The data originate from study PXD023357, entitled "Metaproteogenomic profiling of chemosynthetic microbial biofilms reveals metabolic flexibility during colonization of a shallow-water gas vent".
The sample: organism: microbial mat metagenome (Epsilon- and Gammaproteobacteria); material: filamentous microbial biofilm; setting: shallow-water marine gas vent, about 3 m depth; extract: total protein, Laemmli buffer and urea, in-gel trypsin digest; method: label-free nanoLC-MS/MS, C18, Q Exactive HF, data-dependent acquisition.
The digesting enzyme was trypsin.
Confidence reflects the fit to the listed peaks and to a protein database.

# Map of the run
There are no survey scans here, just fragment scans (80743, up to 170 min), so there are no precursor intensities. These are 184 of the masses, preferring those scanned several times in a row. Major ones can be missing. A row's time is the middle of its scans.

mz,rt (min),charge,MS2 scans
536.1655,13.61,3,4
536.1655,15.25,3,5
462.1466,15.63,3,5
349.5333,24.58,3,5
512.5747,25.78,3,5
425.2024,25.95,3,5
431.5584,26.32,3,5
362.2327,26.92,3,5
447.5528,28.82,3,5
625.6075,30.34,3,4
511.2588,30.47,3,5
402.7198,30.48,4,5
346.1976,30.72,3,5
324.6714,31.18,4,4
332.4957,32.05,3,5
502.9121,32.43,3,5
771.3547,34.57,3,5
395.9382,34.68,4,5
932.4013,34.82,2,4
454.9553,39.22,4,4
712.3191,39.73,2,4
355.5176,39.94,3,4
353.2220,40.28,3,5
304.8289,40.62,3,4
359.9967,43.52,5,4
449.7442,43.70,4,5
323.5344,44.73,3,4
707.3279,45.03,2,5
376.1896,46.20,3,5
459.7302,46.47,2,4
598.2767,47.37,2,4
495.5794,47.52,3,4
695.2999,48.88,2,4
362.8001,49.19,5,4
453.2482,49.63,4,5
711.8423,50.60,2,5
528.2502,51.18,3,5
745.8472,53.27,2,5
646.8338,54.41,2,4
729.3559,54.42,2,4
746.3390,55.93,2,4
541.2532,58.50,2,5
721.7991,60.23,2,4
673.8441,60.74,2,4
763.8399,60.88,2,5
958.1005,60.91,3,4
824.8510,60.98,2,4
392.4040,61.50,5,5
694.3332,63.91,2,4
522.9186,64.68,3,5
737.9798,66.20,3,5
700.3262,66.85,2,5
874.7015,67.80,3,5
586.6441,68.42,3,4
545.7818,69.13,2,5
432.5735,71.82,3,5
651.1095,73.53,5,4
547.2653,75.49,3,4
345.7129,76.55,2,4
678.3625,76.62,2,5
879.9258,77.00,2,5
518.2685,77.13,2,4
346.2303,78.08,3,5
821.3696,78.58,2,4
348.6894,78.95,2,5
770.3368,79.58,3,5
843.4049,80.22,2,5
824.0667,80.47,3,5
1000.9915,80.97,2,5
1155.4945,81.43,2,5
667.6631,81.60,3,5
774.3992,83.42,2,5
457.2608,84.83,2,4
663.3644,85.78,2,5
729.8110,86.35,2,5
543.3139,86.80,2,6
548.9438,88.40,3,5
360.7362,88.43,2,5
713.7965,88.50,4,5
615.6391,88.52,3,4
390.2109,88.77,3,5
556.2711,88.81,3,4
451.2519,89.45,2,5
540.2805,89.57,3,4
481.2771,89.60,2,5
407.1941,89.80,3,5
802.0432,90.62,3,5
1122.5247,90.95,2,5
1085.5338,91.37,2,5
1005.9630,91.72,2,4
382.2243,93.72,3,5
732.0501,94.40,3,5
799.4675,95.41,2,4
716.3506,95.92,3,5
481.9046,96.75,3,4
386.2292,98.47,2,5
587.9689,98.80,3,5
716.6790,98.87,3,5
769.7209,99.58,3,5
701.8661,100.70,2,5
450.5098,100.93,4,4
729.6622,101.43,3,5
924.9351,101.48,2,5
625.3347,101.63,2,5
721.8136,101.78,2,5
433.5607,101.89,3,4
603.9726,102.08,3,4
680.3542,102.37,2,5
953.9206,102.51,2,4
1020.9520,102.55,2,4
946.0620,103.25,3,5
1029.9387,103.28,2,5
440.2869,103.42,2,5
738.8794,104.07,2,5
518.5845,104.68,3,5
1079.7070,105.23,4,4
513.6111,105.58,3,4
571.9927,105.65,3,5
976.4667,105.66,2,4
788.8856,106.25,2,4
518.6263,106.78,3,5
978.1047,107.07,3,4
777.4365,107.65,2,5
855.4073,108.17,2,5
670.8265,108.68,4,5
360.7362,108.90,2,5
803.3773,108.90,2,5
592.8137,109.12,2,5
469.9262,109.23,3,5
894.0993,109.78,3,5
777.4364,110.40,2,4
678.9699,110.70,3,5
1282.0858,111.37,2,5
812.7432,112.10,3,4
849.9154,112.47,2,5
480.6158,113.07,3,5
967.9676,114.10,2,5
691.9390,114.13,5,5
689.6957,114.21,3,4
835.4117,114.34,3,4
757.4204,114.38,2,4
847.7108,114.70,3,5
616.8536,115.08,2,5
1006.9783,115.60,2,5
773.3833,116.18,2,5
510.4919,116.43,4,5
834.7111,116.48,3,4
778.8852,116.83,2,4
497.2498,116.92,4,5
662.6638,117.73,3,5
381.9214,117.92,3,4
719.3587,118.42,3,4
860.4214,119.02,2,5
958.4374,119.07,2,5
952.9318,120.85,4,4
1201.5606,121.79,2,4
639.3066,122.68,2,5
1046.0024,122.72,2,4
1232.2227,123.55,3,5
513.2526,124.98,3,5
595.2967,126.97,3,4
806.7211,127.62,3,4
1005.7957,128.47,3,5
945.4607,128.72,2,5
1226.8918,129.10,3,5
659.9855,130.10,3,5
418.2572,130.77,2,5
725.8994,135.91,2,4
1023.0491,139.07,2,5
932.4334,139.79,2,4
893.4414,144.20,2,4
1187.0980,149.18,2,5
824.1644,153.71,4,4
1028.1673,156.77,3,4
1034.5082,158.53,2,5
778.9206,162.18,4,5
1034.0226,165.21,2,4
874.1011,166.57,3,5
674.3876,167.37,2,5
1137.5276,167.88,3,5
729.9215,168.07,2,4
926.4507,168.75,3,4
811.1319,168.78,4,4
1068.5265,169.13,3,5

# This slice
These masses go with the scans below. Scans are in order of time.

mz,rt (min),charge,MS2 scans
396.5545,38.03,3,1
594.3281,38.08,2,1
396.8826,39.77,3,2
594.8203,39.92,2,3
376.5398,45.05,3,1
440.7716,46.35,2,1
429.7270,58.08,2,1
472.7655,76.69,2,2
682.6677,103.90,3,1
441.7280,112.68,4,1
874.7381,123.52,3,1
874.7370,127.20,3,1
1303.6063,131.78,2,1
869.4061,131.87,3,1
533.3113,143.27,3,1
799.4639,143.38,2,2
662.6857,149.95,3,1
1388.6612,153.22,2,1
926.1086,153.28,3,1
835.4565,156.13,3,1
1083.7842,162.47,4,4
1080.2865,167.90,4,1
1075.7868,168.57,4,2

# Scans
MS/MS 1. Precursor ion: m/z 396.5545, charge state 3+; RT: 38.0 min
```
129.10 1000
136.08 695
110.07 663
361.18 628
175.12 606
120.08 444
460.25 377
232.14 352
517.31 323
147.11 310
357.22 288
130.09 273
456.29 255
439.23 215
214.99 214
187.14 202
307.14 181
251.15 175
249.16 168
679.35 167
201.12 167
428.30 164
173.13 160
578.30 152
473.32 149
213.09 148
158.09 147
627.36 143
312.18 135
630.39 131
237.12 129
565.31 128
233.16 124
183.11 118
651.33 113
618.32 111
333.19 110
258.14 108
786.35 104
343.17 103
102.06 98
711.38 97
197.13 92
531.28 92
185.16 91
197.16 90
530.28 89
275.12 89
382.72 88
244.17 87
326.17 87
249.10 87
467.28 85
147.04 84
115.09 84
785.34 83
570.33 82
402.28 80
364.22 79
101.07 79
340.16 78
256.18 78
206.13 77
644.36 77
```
Sequence: RVTVNGTVEGR - very strong, 99%
Fragment annotation: y1 at 175.12; y2 at 232.14; y3 at 361.18; y4 at 460.25; y6 at 618.32; b2 at 256.18; b3 at 357.22; b4 at 456.29; b5 at 570.33; b6 at 627.36; y1-NH3 at 158.09; y3-H2O at 343.17; b2-NH3++ at 120.08; b7-NH3 at 711.38; a4 at 428.30; int(GTV) at 258.14; immonium E at 102.06

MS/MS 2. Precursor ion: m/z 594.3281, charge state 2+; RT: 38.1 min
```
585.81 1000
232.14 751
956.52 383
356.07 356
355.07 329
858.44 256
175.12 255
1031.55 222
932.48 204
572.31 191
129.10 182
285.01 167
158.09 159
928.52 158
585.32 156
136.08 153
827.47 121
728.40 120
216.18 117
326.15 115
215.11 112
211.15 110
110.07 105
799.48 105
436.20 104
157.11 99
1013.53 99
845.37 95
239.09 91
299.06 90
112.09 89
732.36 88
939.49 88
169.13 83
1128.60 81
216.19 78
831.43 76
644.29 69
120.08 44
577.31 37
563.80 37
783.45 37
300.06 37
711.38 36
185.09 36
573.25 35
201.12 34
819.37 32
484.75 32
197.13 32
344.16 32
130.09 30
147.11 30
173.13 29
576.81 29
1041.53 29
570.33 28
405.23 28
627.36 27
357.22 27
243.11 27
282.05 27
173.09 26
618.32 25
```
Same neutral mass as scan 1, at another charge and at about the same time. The peaks in common include that scan's b3, b5, b6, y1, y2 and y6.
Sequence: RVTVNGTVEGR - very strong, 99%
Fragment annotation: y1 at 175.12; y2 at 232.14; y6 at 618.32; y7 at 732.36; y8 at 831.43; y9 at 932.48; y10 at 1031.55; b3 at 357.22; b5 at 570.33; b6 at 627.36; b7 at 728.40; b8 at 827.47; b9 at 956.52; b10 at 1013.53; y1-H2O at 157.11; y1-NH3 at 158.09; y2-NH3 at 215.11; y3-NH3 at 344.16; b7-NH3 at 711.38; b8-H2O++ at 405.23; b9-NH3 at 939.49; a8 at 799.48; a9 at 928.52; p-H2O++ at 585.32; p-NH3++ at 585.81; int(VT-CO) at 173.13; int(VT) at 201.12; immonium R-NH3 at 112.09

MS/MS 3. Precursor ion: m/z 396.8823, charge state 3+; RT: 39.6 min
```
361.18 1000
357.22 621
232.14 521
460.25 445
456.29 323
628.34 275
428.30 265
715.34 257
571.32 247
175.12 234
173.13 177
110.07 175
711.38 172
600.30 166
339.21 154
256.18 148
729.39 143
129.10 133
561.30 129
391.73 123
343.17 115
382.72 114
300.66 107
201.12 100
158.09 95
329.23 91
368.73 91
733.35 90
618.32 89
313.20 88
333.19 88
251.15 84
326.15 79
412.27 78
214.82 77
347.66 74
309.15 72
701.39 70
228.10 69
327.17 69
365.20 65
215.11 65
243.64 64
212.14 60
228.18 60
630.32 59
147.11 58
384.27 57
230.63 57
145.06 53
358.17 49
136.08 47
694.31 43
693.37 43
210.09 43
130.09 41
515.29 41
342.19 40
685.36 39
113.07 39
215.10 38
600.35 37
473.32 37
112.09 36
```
Against scan 1, this peptide measures about 0.98 Da heavier. Shared peaks include scan 1's b2, b3, b4, y1, y2, y3, y4 and y6. Moved by the same mass: that scan's b5 to 571.32, b6 to 628.34.
Sequence: RVTVN(deam)GTVEGR - very strong, 99%
Fragment annotation: y1 at 175.12; y2 at 232.14; y3 at 361.18; y4 at 460.25; y4++ at 230.63; y5 at 561.30; y6 at 618.32; y7 at 733.35; b2 at 256.18; b3 at 357.22; b4 at 456.29; b5 at 571.32; b6 at 628.34; b7 at 729.39; b7++ at 365.20; y1-NH3 at 158.09; y2-NH3 at 215.11; y3-H2O at 343.17; y6-H2O at 600.30; y6-H2O++ at 300.66; y7-H2O at 715.34; y7-H2O++ at 358.17; b3-H2O at 339.21; b7-H2O at 711.38; a2 at 228.18; a3 at 329.23; a4 at 428.30; a6 at 600.35; a7 at 701.39; int(VT-CO) at 173.13; int(VT) at 201.12; int(VN(deam)) at 215.10; immonium R-NH3 at 112.09

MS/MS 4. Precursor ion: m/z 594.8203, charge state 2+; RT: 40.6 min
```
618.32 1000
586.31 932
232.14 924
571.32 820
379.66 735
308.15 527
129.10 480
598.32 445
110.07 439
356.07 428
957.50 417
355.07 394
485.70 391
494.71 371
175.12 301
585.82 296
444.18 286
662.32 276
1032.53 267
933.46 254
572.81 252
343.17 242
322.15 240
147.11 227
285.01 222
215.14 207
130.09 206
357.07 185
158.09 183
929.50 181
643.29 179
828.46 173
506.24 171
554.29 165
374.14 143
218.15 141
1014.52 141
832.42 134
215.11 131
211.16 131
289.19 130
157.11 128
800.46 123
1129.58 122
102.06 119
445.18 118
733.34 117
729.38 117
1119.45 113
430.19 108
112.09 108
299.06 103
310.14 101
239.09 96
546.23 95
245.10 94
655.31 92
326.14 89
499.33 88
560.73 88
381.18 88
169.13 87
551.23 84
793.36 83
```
Same neutral mass as scan 3, in a different charge state. The peaks in common include that scan's b5, y1, y2, y6 and y7.
Sequence: RVTVN(deam)GTVEGR - very strong, 99%
Fragment annotation: y1 at 175.12; y2 at 232.14; y6 at 618.32; y7 at 733.34; y8 at 832.42; y9 at 933.46; y10 at 1032.53; b5 at 571.32; b8 at 828.46; b9 at 957.50; b10 at 1014.52; y1-H2O at 157.11; y1-NH3 at 158.09; y2-NH3 at 215.11; y3-H2O at 343.17; b5-NH3 at 554.29; a8 at 800.46; a9 at 929.50; p-H2O++ at 585.82; p-NH3++ at 586.31; immonium E at 102.06; immonium R-NH3 at 112.09

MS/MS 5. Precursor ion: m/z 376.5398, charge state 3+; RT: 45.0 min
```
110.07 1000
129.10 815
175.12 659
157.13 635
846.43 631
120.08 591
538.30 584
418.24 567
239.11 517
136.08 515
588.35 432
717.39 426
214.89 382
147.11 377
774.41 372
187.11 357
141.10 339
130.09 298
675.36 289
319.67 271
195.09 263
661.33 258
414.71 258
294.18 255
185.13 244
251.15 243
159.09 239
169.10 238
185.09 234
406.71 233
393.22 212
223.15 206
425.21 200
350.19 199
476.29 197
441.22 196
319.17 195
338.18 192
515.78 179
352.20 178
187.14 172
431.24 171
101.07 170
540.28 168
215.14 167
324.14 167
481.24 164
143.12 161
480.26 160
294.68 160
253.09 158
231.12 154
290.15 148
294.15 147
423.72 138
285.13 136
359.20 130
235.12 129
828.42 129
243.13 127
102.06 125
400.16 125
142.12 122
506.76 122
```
Sequence: PAIEEGIKDR - very strong, 99%
Fragment annotation: y1 at 175.12; y2 at 290.15; y3 at 418.24; y5 at 588.35; y5++ at 294.68; y6 at 717.39; y6++ at 359.20; y7 at 846.43; y7++ at 423.72; y8++ at 480.26; y9++ at 515.78; b2 at 169.10; y6-H2O++ at 350.19; y7-H2O at 828.42; y7-H2O++ at 414.71; b4-H2O at 393.22; a2 at 141.10; immonium E at 102.06

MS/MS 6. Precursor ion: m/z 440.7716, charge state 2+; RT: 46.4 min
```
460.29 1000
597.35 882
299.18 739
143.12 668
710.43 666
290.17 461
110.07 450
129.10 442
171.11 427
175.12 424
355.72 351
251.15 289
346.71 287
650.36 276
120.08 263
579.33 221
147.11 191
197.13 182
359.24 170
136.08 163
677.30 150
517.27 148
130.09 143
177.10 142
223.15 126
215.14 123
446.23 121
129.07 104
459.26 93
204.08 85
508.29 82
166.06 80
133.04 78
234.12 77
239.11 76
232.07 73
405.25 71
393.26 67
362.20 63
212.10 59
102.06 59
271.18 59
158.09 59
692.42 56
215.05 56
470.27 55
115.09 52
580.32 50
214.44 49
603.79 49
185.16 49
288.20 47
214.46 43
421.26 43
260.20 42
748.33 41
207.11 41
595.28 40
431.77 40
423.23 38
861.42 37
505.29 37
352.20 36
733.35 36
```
Sequence: AVLHTALR - very strong, 99%
Fragment annotation: y1 at 175.12; y2 at 288.20; y3 at 359.24; y4 at 460.29; y5 at 597.35; y5++ at 299.18; y6 at 710.43; y6++ at 355.72; y7++ at 405.25; b2 at 171.11; b4 at 421.26; y1-NH3 at 158.09; y2-NH3 at 271.18; y5-NH3 at 580.32; y5-H2O++ at 290.17; y6-H2O at 692.42; y6-H2O++ at 346.71; a2 at 143.12; a4 at 393.26; p-H2O++ at 431.77; int(LH-CO) at 223.15; int(HT) at 239.11; int(LH) at 251.15; int(LHT) at 352.20; int(LHTA) at 423.23; immonium H at 110.07

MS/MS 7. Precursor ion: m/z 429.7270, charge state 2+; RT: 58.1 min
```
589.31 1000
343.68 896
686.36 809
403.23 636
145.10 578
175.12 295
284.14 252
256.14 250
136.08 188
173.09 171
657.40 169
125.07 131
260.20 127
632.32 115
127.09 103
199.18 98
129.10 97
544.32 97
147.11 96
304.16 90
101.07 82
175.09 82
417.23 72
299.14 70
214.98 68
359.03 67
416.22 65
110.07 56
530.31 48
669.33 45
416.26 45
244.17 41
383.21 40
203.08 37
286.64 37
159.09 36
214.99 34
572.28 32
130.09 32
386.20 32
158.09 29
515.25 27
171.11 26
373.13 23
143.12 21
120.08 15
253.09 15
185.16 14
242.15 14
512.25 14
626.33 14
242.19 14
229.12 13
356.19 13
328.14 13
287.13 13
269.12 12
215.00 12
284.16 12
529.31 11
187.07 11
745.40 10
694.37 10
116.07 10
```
Sequence: TAPWVER - strong, 90%
Fragment annotation: y1 at 175.12; y2 at 304.16; y3 at 403.23; y4 at 589.31; y5 at 686.36; y5++ at 343.68; b2 at 173.09; y1-NH3 at 158.09; y2-NH3 at 287.13; y3-NH3 at 386.20; y4-NH3 at 572.28; y4-NH3++ at 286.64; y5-NH3 at 669.33; a2 at 145.10; a3 at 242.15; int(VE) at 229.12; int(PW-CO) at 256.14; int(PW) at 284.14; int(PWV) at 383.21; int(PWVE) at 512.25; immonium W at 159.09

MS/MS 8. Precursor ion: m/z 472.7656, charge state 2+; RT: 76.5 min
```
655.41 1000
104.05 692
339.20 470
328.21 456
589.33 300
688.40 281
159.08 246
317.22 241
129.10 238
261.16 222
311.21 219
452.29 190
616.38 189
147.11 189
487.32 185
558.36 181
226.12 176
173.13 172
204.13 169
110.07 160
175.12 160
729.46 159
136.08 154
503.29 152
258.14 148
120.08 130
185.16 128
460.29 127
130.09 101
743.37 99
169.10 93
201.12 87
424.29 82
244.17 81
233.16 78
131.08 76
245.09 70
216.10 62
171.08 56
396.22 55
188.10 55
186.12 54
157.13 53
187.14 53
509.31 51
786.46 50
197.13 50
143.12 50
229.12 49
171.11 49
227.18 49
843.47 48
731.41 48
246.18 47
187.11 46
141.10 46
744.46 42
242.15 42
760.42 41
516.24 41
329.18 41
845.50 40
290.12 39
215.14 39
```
Sequence: TGMPAGIIGK - very strong, 99%
Fragment annotation: y1 at 147.11; y2 at 204.13; y3 at 317.22; y5 at 487.32; y5++ at 244.17; y6 at 558.36; y7 at 655.41; y7++ at 328.21; y8 at 786.46; y9 at 843.47; b2 at 159.08; b3 at 290.12; y1-H2O at 129.10; y1-NH3 at 130.09; y2-H2O at 186.12; y2-NH3 at 187.11; a2 at 131.08; int(PA-CO) at 141.10; int(GI-CO) at 143.12; int(PA) at 169.10; int(GI) at 171.11; int(PAG) at 226.12; int(II) at 227.18; int(AGI) at 242.15; int(PAGI) at 339.20; int(PAGII) at 452.29; int(PAGIIG) at 509.31; immonium M at 104.05

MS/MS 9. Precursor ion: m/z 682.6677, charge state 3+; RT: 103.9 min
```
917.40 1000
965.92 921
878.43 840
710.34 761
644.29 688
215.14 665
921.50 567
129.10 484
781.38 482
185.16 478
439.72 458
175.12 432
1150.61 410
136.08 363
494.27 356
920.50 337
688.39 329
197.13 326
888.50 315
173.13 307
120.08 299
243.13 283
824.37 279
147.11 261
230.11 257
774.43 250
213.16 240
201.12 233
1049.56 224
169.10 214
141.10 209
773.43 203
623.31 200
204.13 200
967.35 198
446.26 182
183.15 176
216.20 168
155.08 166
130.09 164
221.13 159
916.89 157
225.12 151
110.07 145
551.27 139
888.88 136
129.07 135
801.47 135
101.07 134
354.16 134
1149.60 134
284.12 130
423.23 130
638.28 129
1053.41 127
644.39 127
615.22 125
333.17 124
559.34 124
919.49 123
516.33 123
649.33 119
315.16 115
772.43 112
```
Sequence: AGDM(ox)SHISTGGGASLELLEGK - strong, 90%
Fragment annotation: y1 at 147.11; y2 at 204.13; y3 at 333.17; y4 at 446.26; y5 at 559.34; y6 at 688.39; y7 at 801.47; y8 at 888.50; b2 at 129.07; b6 at 615.22; y1-H2O at 129.10; y1-NH3 at 130.09; y3-H2O at 315.16; a2 at 101.07; immonium H at 110.07

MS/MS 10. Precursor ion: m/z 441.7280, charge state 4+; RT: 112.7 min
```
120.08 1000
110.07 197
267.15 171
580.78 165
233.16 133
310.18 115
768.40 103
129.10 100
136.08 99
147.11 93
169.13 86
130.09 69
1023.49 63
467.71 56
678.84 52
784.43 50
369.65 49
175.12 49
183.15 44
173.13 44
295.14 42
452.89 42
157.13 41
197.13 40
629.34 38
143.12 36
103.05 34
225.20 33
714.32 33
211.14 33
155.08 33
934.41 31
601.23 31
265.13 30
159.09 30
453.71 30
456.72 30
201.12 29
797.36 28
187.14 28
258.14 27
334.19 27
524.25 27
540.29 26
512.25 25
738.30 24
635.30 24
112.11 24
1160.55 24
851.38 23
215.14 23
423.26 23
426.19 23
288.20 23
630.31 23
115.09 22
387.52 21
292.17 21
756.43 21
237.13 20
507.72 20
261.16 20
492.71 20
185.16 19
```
Sequence: FFLPVHGEYNHIYK - very strong, 99%
Fragment annotation: y1 at 147.11; y2 at 310.18; y3 at 423.26; y8 at 1023.49; y8++ at 512.25; y9 at 1160.55; y9++ at 580.78; y9+++ at 387.52; y10++ at 630.31; y11++ at 678.84; y11+++ at 452.89; b2 at 295.14; y1-H2O at 129.10; y1-NH3 at 130.09; y2-H2O at 292.17; a2 at 267.15; int(PV-CO) at 169.13; int(LP-CO) at 183.15; int(PV) at 197.13; int(LP) at 211.14; int(FL-CO) at 233.16; int(VH) at 237.13; int(FL) at 261.16; int(PVH) at 334.19; immonium H at 110.07; immonium F at 120.08; immonium Y at 136.08

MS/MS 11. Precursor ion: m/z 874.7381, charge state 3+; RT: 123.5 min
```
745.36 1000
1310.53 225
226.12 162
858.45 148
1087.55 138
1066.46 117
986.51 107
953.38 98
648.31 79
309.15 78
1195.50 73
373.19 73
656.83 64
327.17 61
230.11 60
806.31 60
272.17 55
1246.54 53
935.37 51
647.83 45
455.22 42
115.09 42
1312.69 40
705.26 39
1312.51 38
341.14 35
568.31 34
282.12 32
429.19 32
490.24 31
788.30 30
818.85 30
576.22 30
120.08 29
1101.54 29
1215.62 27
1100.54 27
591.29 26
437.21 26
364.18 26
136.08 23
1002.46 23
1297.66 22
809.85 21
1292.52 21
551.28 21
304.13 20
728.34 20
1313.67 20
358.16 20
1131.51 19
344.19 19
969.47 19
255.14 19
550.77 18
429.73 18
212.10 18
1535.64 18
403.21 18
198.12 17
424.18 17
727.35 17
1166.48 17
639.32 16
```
Sequence: SGHFM(ox)ETFIEDPQTQLPGTSMPR - very strong, 99%
Fragment annotation: y2 at 272.17; y3 at 403.21; y4 at 490.24; y5 at 591.29; y6 at 648.31; y7 at 745.36; y7++ at 373.19; y8 at 858.45; y8++ at 429.73; y9 at 986.51; y10 at 1087.55; y11 at 1215.62; y12++ at 656.83; b3 at 282.12; b4 at 429.19; b5 at 576.22; b6 at 705.26; b7 at 806.31; b8 at 953.38; b9 at 1066.46; b10 at 1195.50; b11 at 1310.53; b13 at 1535.64; b14++ at 818.85; y2-NH3 at 255.14; y7-H2O at 727.35; y7-NH3 at 728.34; y7-H2O++ at 364.18; y9-NH3 at 969.47; y12-H2O++ at 647.83; b7-H2O at 788.30; b8-H2O at 935.37; b9-CH4SO at 1002.46; b10-CH4SO at 1131.51; b11-CH4SO at 1246.54; b11-H2O at 1292.52; b14-H2O++ at 809.85; int(PQ-CO) at 198.12; int(QT-H2O) at 212.10; int(PQ) at 226.12; int(QT) at 230.11; int(PQT-H2O) at 309.15; int(PQT) at 327.17; int(DPQ) at 341.14; int(IED) at 358.16; int(PQTQ) at 455.22; int(PQTQL) at 568.31; immonium F at 120.08

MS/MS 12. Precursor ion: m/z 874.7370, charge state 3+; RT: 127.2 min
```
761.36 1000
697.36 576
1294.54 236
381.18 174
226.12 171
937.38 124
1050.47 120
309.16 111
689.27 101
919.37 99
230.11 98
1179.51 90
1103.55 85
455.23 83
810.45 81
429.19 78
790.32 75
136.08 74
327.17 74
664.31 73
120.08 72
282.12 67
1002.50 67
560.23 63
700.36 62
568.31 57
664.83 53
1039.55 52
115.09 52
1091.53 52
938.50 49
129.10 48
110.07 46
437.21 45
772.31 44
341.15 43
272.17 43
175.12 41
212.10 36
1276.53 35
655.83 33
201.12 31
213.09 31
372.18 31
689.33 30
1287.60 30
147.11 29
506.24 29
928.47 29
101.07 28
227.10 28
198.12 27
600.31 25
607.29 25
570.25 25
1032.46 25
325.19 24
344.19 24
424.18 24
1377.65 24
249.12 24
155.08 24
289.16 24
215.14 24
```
Same precursor as scan 11, but 4 min later. A modification may sit on another residue here, which would move the fragments between the two sites. The peaks in common include scan 11's b3, b4 and y2.
Sequence: SGHFMETFIEDPQTQLPGTSM(ox)PR - very strong, 99%
Fragment annotation: y1 at 175.12; y2 at 272.17; y4 at 506.24; y5 at 607.29; y6 at 664.31; y7 at 761.36; y7++ at 381.18; y9 at 1002.50; y10 at 1103.55; y12++ at 664.83; b3 at 282.12; b4 at 429.19; b5 at 560.23; b6 at 689.27; b7 at 790.32; b8 at 937.38; b9 at 1050.47; b10 at 1179.51; b11 at 1294.54; y6-CH4SO at 600.31; y7-CH4SO at 697.36; y7-H2O++ at 372.18; y8-CH4SO at 810.45; y9-CH4SO at 938.50; y10-CH4SO at 1039.55; y12-H2O++ at 655.83; b7-H2O at 772.31; b8-H2O at 919.37; b9-H2O at 1032.46; b11-H2O at 1276.53; int(PG) at 155.08; int(PQ-CO) at 198.12; int(QT-H2O) at 212.10; int(DP) at 213.09; int(PQ) at 226.12; int(QT) at 230.11; int(TF) at 249.12; int(PQT-H2O) at 309.16; int(PQT) at 327.17; int(DPQ) at 341.15; int(PQTQ) at 455.23; int(PQTQL) at 568.31; immonium Q at 101.07; immonium H at 110.07; immonium F at 120.08

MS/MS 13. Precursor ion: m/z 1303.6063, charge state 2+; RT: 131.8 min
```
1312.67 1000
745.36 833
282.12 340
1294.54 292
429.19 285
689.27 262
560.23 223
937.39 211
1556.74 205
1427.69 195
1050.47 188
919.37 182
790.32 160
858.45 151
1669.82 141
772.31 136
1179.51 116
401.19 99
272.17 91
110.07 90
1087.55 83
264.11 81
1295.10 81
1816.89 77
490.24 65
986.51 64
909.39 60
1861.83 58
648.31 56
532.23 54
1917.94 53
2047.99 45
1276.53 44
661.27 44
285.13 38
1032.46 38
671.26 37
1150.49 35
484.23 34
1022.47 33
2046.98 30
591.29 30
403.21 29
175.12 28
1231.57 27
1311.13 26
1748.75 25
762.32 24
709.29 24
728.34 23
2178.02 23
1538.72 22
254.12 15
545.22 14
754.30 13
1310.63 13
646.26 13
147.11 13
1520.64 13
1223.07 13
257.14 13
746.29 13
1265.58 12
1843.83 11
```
Against scan 12, the neutral mass is about 15.99 Da lighter. Recurring here: scan 12's b6, b7, b8, b9, b10, b11, y1 and y2. Moved by the same mass: scan 12's y4 to 490.24, y5 to 591.29, y6 to 648.31, y7 to 745.36, y9 to 986.51.
Sequence: SGHFMETFIEDPQTQLPGTSMPR - very strong, 99%
Fragment annotation: y1 at 175.12; y2 at 272.17; y3 at 403.21; y4 at 490.24; y5 at 591.29; y6 at 648.31; y7 at 745.36; y8 at 858.45; y9 at 986.51; y10 at 1087.55; y12 at 1312.67; y13 at 1427.69; y14 at 1556.74; y15 at 1669.82; y16 at 1816.89; y17 at 1917.94; y18 at 2046.98; y19 at 2178.02; y21++ at 1231.57; b3 at 282.12; b4 at 429.19; b5 at 560.23; b6 at 689.27; b7 at 790.32; b8 at 937.39; b9 at 1050.47; b10 at 1179.51; b11 at 1294.54; b15 at 1748.75; b16 at 1861.83; y7-NH3 at 728.34; y14-H2O at 1538.72; y21-NH3++ at 1223.07; b3-H2O at 264.11; b6-H2O at 671.26; b7-H2O at 772.31; b8-H2O at 919.37; b9-H2O at 1032.46; b11-H2O at 1276.53; b16-H2O at 1843.83; a3 at 254.12; a4 at 401.19; a5 at 532.23; a6 at 661.27; a7 at 762.32; a8 at 909.39; a9 at 1022.47; p-NH3++ at 1295.10; int(HF-CO) at 257.14; int(HF) at 285.13; int(HFME) at 545.22; immonium H at 110.07; y18 iso1 at 2047.99

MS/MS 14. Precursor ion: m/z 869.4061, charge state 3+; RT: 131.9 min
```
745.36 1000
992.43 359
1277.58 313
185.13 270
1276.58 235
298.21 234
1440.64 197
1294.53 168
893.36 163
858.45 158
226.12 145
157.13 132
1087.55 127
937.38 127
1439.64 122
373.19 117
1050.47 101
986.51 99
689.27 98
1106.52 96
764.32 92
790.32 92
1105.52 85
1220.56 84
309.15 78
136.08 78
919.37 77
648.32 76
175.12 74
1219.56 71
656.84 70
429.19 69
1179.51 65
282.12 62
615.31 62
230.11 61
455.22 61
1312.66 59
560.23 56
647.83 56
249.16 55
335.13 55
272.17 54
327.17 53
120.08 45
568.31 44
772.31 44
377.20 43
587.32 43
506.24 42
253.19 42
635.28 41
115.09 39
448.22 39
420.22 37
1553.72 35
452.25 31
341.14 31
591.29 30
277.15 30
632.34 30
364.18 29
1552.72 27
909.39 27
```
The same neutral mass as scan 13, at another charge and at about the same time. Recurring here: that scan's y2, y5, y6, y7, y8, y9, y10 and y12.
Sequence: SGHFMETFIEDPQTQLPGTSMPR - very strong, 99%
Fragment annotation: y1 at 175.12; y2 at 272.17; y5 at 591.29; y6 at 648.32; y7 at 745.36; y7++ at 373.19; y8 at 858.45; y9 at 986.51; y10 at 1087.55; y12 at 1312.66; y12++ at 656.84; b3 at 282.12; b4 at 429.19; b5 at 560.23; b6 at 689.27; b7 at 790.32; b8 at 937.38; b9 at 1050.47; b10 at 1179.51; b11 at 1294.53; y7-H2O++ at 364.18; y12-H2O++ at 647.83; b7-H2O at 772.31; b8-H2O at 919.37; a8 at 909.39; int(PQ) at 226.12; int(QT) at 230.11; int(PQT-H2O) at 309.15; int(PQT) at 327.17; int(DPQ) at 341.14; int(PQTQ) at 455.22; int(PQTQL) at 568.31; immonium F at 120.08
Probably co-isolated: ALLYGNIVEEEEAMR (2+, m/z 868.93): b2 at 185.13; b3 at 298.21; y3 at 377.20; y4 at 506.24; b6 at 632.34; y5 at 635.28; y6 at 764.32; y7 at 893.36; y8 at 992.43; y9 at 1105.52; y10 at 1219.56; y11 at 1276.58; y12 at 1439.64; y13 at 1552.72

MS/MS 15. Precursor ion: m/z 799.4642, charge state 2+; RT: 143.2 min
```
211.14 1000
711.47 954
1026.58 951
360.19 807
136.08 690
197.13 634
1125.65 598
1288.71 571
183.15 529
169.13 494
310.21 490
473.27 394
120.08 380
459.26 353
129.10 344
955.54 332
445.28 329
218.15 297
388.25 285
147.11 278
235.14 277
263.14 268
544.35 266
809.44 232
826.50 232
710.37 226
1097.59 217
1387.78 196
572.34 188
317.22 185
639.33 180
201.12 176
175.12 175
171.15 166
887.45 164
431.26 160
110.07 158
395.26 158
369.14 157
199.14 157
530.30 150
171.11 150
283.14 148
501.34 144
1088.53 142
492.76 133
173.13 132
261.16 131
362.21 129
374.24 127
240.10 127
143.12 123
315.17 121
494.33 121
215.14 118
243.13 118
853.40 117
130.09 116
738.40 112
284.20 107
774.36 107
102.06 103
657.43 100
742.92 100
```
Sequence: LPVYVAEDPLLAVAK - very strong, 99%
Fragment annotation: y1 at 147.11; y2 at 218.15; y3 at 317.22; y4 at 388.25; y5 at 501.34; y7 at 711.47; y8 at 826.50; y9 at 955.54; y10 at 1026.58; y11 at 1125.65; y12 at 1288.71; y13 at 1387.78; y14++ at 742.92; b2 at 211.14; b3 at 310.21; b4 at 473.27; b5 at 572.34; b8 at 887.45; b10 at 1097.59; y1-H2O at 129.10; y1-NH3 at 130.09; y2-NH3 at 201.12; a2 at 183.15; a4 at 445.28; a5 at 544.35; int(VA-CO) at 143.12; int(PV-CO) at 169.13; int(VA) at 171.11; int(PV) at 197.13; int(VY-CO) at 235.14; int(VY) at 263.14; int(LAV) at 284.20; int(PVY) at 360.19; int(VYV) at 362.21; int(PLLA) at 395.26; int(PVYV) at 459.26; int(PLLAV) at 494.33; int(PVYVA) at 530.30; immonium E at 102.06; immonium Y at 136.08

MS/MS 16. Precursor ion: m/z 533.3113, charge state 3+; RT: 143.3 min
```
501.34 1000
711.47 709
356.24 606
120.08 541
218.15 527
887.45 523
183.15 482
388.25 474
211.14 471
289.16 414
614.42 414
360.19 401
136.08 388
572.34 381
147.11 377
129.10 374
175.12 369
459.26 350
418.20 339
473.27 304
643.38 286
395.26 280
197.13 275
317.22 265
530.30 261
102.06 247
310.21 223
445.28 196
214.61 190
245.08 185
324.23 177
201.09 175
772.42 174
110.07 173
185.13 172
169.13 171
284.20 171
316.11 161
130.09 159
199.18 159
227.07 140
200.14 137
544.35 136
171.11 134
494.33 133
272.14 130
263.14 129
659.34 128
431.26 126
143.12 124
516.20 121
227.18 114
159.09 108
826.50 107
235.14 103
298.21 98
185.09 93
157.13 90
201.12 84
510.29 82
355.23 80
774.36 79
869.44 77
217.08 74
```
The same neutral mass as scan 15, at another charge and at about the same time. Shared peaks include scan 15's b8, y1, y2, y3, y4, y5, y7 and y8.
Sequence: LPVYVAEDPLLAVAK - very strong, 98%
Fragment annotation: y1 at 147.11; y2 at 218.15; y3 at 317.22; y4 at 388.25; y5 at 501.34; y6 at 614.42; y7 at 711.47; y7++ at 356.24; y8 at 826.50; b2 at 211.14; b3 at 310.21; b4 at 473.27; b5 at 572.34; b6 at 643.38; b7 at 772.42; b8 at 887.45; y1-H2O at 129.10; y1-NH3 at 130.09; y2-H2O at 200.14; y2-NH3 at 201.12; b8-H2O at 869.44; a2 at 183.15; a4 at 445.28; a5 at 544.35; int(VA-CO) at 143.12; int(LA-CO) at 157.13; int(PV-CO) at 169.13; int(VA) at 171.11; int(LA) at 185.13; int(PV) at 197.13; int(LL-CO) at 199.18; int(AE) at 201.09; int(ED-CO) at 217.08; int(ED-H2O) at 227.07; int(LL) at 227.18; int(VY-CO) at 235.14; int(ED) at 245.08; int(VY) at 263.14; int(LAV) at 284.20; int(LLA) at 298.21; int(AED) at 316.11; int(PLL) at 324.23; int(LAVA) at 355.23; int(PVY) at 360.19; int(PLLA) at 395.26; int(PVYV) at 459.26; int(PLLAV) at 494.33; int(PVYVA) at 530.30; int(PVYVAE) at 659.34; immonium E at 102.06; immonium Y at 136.08

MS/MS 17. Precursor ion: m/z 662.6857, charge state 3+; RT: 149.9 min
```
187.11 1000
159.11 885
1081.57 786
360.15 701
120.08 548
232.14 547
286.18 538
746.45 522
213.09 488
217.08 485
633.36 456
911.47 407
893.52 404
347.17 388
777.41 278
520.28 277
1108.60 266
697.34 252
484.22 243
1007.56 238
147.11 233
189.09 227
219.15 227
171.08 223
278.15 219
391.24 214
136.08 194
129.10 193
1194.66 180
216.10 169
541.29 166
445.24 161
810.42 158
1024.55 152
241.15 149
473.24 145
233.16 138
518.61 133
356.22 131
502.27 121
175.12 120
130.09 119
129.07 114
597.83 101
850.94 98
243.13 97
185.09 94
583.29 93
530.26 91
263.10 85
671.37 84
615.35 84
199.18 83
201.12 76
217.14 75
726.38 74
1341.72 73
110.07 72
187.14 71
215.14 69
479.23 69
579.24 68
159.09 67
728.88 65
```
Sequence: SVVFPDFIGLTINVHN(deam)GR - very strong, 99%
Fragment annotation: y1 at 175.12; y2 at 232.14; y3 at 347.17; y4 at 484.22; y5 at 583.29; y6 at 697.34; y7 at 810.42; y8 at 911.47; y9 at 1024.55; y10 at 1081.57; y10++ at 541.29; y11 at 1194.66; y11++ at 597.83; y12 at 1341.72; y12++ at 671.37; y13++ at 728.88; y14++ at 777.41; y15++ at 850.94; b2 at 187.11; b3 at 286.18; a2 at 159.11; int(PD-CO) at 185.09; int(LT-CO) at 187.14; int(PD) at 213.09; int(LT) at 215.14; int(DF) at 263.10; int(FPD) at 360.15; int(PDFI) at 473.24; int(PDFIG) at 530.26; immonium H at 110.07; immonium F at 120.08

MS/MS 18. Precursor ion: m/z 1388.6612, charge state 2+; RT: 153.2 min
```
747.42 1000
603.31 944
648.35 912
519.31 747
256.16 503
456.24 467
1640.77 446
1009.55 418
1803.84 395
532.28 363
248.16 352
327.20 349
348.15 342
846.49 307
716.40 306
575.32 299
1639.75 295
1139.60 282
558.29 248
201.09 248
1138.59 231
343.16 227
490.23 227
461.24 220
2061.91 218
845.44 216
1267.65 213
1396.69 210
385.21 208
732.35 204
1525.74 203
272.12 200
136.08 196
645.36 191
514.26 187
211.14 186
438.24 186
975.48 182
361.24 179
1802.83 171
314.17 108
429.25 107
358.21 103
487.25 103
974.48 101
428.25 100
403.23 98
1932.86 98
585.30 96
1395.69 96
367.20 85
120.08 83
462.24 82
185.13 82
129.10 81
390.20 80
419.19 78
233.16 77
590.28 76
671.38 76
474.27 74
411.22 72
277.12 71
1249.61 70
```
Sequence: AALAEFIEEYDEEQEYVVEGTITK - very strong, 99%
Fragment annotation: y2 at 248.16; y3 at 361.24; y5 at 519.31; y6 at 648.35; y7 at 747.42; y8 at 846.49; y9 at 1009.55; y10 at 1138.59; y12 at 1395.69; y14 at 1639.75; y15 at 1802.83; b3 at 256.16; b4 at 327.20; b5 at 456.24; b6 at 603.31; b7 at 716.40; b8 at 845.44; b9 at 974.48; y1-H2O at 129.10; y11-NH3 at 1249.61; b5-H2O at 438.24; b6-H2O at 585.30; a5 at 428.25; a6 at 575.32; int(AL) at 185.13; int(AE) at 201.09; int(EF) at 277.12; int(LAE) at 314.17; int(AEF) at 348.15; int(ALAE) at 385.21; int(EFI) at 390.20; int(LAEF) at 461.24; immonium F at 120.08; immonium Y at 136.08; y10 iso1 at 1139.60; y14 iso1 at 1640.77

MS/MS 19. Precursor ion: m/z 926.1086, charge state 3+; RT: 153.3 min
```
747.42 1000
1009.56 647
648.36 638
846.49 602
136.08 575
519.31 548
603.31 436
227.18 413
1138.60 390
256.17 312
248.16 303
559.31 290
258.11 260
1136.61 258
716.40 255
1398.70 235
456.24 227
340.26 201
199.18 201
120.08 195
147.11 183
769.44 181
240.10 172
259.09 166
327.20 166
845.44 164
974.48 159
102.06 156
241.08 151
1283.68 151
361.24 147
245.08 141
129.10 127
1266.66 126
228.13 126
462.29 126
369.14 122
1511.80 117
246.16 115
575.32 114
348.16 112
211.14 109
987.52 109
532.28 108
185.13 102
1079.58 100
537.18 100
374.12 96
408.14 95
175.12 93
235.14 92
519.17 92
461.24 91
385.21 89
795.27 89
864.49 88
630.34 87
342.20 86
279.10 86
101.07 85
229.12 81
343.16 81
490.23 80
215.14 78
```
The same neutral mass as scan 18, at another charge and at about the same time. Shared peaks include scan 18's y2, y3, y5, y6, y7, y8, y9 and y10.
Sequence: AALAEFIEEYDEEQEYVVEGTITK - very strong, 99%
Fragment annotation: y1 at 147.11; y2 at 248.16; y3 at 361.24; y4 at 462.29; y5 at 519.31; y6 at 648.36; y7 at 747.42; y8 at 846.49; y9 at 1009.56; y10 at 1138.60; y11 at 1266.66; b3 at 256.17; b4 at 327.20; b5 at 456.24; b6 at 603.31; b7 at 716.40; b8 at 845.44; b9 at 974.48; y1-H2O at 129.10; y6-H2O at 630.34; a6 at 575.32; int(AL) at 185.13; int(TI) at 215.14; int(VE) at 229.12; int(EQ-H2O) at 240.10; int(EE-H2O) at 241.08; int(DE) at 245.08; int(EQ) at 258.11; int(EE) at 259.09; int(YD) at 279.10; int(AEF) at 348.16; int(DEE) at 374.12; int(ALAE) at 385.21; int(EYD) at 408.14; int(LAEF) at 461.24; int(EEYD) at 537.18; immonium Q at 101.07; immonium E at 102.06; immonium F at 120.08; immonium Y at 136.08

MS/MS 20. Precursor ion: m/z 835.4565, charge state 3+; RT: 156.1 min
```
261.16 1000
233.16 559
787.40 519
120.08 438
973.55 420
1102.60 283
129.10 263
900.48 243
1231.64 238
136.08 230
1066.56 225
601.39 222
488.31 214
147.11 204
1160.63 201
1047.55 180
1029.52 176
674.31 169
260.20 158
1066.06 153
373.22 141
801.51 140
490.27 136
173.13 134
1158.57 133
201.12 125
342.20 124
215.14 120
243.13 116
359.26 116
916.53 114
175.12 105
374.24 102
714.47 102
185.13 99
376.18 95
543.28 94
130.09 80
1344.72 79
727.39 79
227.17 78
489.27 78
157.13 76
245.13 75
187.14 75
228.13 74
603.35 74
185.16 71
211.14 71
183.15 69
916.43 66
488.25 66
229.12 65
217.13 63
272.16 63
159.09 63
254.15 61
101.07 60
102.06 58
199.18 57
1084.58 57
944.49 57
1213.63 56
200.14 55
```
Sequence: LFIPFKDGEIIEEGDSIIEVIK - very strong, 99%
Fragment annotation: y1 at 147.11; y2 at 260.20; y3 at 359.26; y4 at 488.31; y5 at 601.39; y6 at 714.47; y7 at 801.51; y8 at 916.53; y9 at 973.55; y10 at 1102.60; y11 at 1231.64; y12 at 1344.72; y19++ at 1066.06; b2 at 261.16; b3 at 374.24; b9 at 1047.55; b10 at 1160.63; y1-H2O at 129.10; y1-NH3 at 130.09; y10-H2O at 1084.58; y11-H2O at 1213.63; a2 at 233.16; int(SI-CO) at 173.13; int(IP-CO) at 183.15; int(II-CO) at 199.18; int(SI) at 201.12; int(IP) at 211.14; int(EI-CO) at 215.14; int(PF-CO) at 217.13; int(II) at 227.17; int(EV) at 229.12; int(EI) at 243.13; int(PF) at 245.13; int(IEV) at 342.20; int(PFK) at 373.22; int(PFKD) at 488.25; int(PFKDGE) at 674.31; immonium E at 102.06; immonium F at 120.08; y19++ iso1 at 1066.56

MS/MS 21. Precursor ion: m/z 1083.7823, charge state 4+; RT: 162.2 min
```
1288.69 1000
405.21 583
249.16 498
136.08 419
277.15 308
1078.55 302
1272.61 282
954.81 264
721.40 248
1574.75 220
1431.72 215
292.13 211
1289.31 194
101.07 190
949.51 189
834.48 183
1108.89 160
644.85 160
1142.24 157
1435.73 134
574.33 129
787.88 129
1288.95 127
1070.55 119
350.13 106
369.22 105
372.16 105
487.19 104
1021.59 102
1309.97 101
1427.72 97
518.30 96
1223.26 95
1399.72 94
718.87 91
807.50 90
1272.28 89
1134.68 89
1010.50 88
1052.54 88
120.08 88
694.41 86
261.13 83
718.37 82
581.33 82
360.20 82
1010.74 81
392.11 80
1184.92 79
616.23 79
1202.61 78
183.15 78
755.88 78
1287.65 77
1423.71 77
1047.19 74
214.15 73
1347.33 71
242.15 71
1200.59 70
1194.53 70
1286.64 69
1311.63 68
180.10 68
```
Sequence: IYELM(ox)NAVDEYIPEPVRETDKDFLM(ox)PIEDIFTIQGR - strong, 90%
Fragment annotation: y3 at 360.20; y5 at 574.33; y6 at 721.40; y7 at 834.48; y8 at 949.51; y9 at 1078.55; y11 at 1288.69; y11++ at 644.85; y12 at 1435.73; y12++ at 718.37; y24++ at 1431.72; y24+++ at 954.81; y30+++ at 1184.92; b2 at 277.15; b10 at 1194.53; y24-CH4SO++ at 1399.72; a2 at 249.16; int(IQ-CO) at 214.15; int(IQ) at 242.15; int(LM(ox)) at 261.13; immonium Q at 101.07; immonium F at 120.08; immonium Y at 136.08; y12++ iso1 at 718.87

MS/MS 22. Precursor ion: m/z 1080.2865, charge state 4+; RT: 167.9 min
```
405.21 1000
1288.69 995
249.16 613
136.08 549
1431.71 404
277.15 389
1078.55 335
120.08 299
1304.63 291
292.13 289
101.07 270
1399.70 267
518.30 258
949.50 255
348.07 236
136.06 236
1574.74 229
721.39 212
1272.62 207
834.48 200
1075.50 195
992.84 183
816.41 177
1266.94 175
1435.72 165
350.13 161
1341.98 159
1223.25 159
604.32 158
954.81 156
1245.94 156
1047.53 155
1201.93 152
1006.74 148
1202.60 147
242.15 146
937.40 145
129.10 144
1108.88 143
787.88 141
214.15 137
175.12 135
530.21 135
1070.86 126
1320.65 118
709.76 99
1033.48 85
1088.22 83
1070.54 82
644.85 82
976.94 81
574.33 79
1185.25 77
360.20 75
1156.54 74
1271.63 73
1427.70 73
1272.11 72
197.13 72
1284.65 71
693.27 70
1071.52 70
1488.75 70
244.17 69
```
Sequence: IYELMNAVDEYIPEPVRETDKDFLM(ox)PIEDIFTIQGR as its M+2 isotope - strong, 85%
Fragment annotation: y1 at 175.12; y3 at 360.20; y5 at 574.33; y6 at 721.39; y7 at 834.48; y8 at 949.50; y9 at 1078.55; y11 at 1288.69; y11++ at 644.85; y12 at 1435.72; y24++ at 1431.71; y24+++ at 954.81; b2 at 277.15; a2 at 249.16; immonium Q at 101.07; immonium F at 120.08; immonium Y at 136.08

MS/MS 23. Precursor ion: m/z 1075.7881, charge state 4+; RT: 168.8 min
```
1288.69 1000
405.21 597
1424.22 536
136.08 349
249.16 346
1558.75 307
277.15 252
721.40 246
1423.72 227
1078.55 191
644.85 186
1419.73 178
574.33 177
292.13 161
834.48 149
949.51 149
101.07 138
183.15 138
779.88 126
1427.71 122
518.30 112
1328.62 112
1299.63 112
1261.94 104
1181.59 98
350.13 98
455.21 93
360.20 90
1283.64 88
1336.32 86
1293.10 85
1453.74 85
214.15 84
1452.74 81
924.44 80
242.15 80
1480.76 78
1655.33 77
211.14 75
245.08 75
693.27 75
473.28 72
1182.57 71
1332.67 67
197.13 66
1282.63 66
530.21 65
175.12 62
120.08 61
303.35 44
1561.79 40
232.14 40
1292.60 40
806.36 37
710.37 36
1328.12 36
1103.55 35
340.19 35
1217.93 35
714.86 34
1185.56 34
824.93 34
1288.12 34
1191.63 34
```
Compared with scan 21, the neutral mass is about 31.98 Da lighter. Recurring here: scan 21's y3, y5, y6, y7, y8, y9, y11 and y11++.
Sequence: IYELMNAVDEYIPEPVRETDKDFLMPIEDIFTIQGR - strong, 90%
Fragment annotation: y1 at 175.12; y2 at 232.14; y3 at 360.20; y4 at 473.28; y5 at 574.33; y6 at 721.40; y7 at 834.48; y8 at 949.51; y9 at 1078.55; y10 at 1191.63; y11 at 1288.69; y11++ at 644.85; y12 at 1419.73; y12++ at 710.37; y24++ at 1423.72; y26++ at 1561.79; b2 at 277.15; a2 at 249.16; int(IP-CO) at 183.15; int(PV) at 197.13; int(IP) at 211.14; int(IQ-CO) at 214.15; int(IQ) at 242.15; int(DE) at 245.08; int(IPE) at 340.19; int(PIED) at 455.21; immonium Q at 101.07; immonium F at 120.08; immonium Y at 136.08; y24++ iso1 at 1424.22

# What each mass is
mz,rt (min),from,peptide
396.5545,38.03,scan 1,RVTVNGTVEGR
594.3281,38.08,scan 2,RVTVNGTVEGR
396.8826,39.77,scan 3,RVTVN(deam)GTVEGR
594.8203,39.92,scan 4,RVTVN(deam)GTVEGR
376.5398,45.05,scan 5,PAIEEGIKDR
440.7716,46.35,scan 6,AVLHTALR
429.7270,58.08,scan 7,TAPWVER
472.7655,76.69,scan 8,TGMPAGIIGK
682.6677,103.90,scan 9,AGDM(ox)SHISTGGGASLELLEGK
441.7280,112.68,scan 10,FFLPVHGEYNHIYK
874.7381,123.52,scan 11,SGHFM(ox)ETFIEDPQTQLPGTSMPR
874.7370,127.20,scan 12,SGHFMETFIEDPQTQLPGTSM(ox)PR
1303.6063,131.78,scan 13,SGHFMETFIEDPQTQLPGTSMPR
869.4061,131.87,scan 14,SGHFMETFIEDPQTQLPGTSMPR
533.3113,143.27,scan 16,LPVYVAEDPLLAVAK
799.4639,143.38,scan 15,LPVYVAEDPLLAVAK
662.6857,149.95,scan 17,SVVFPDFIGLTINVHN(deam)GR
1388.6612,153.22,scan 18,AALAEFIEEYDEEQEYVVEGTITK
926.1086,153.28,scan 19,AALAEFIEEYDEEQEYVVEGTITK
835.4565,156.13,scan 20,LFIPFKDGEIIEEGDSIIEVIK
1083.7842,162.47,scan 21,IYELM(ox)NAVDEYIPEPVRETDKDFLM(ox)PIEDIFTIQGR
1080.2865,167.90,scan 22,IYELMNAVDEYIPEPVRETDKDFLM(ox)PIEDIFTIQGR as its M+2 isotope
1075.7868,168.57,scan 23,IYELMNAVDEYIPEPVRETDKDFLMPIEDIFTIQGR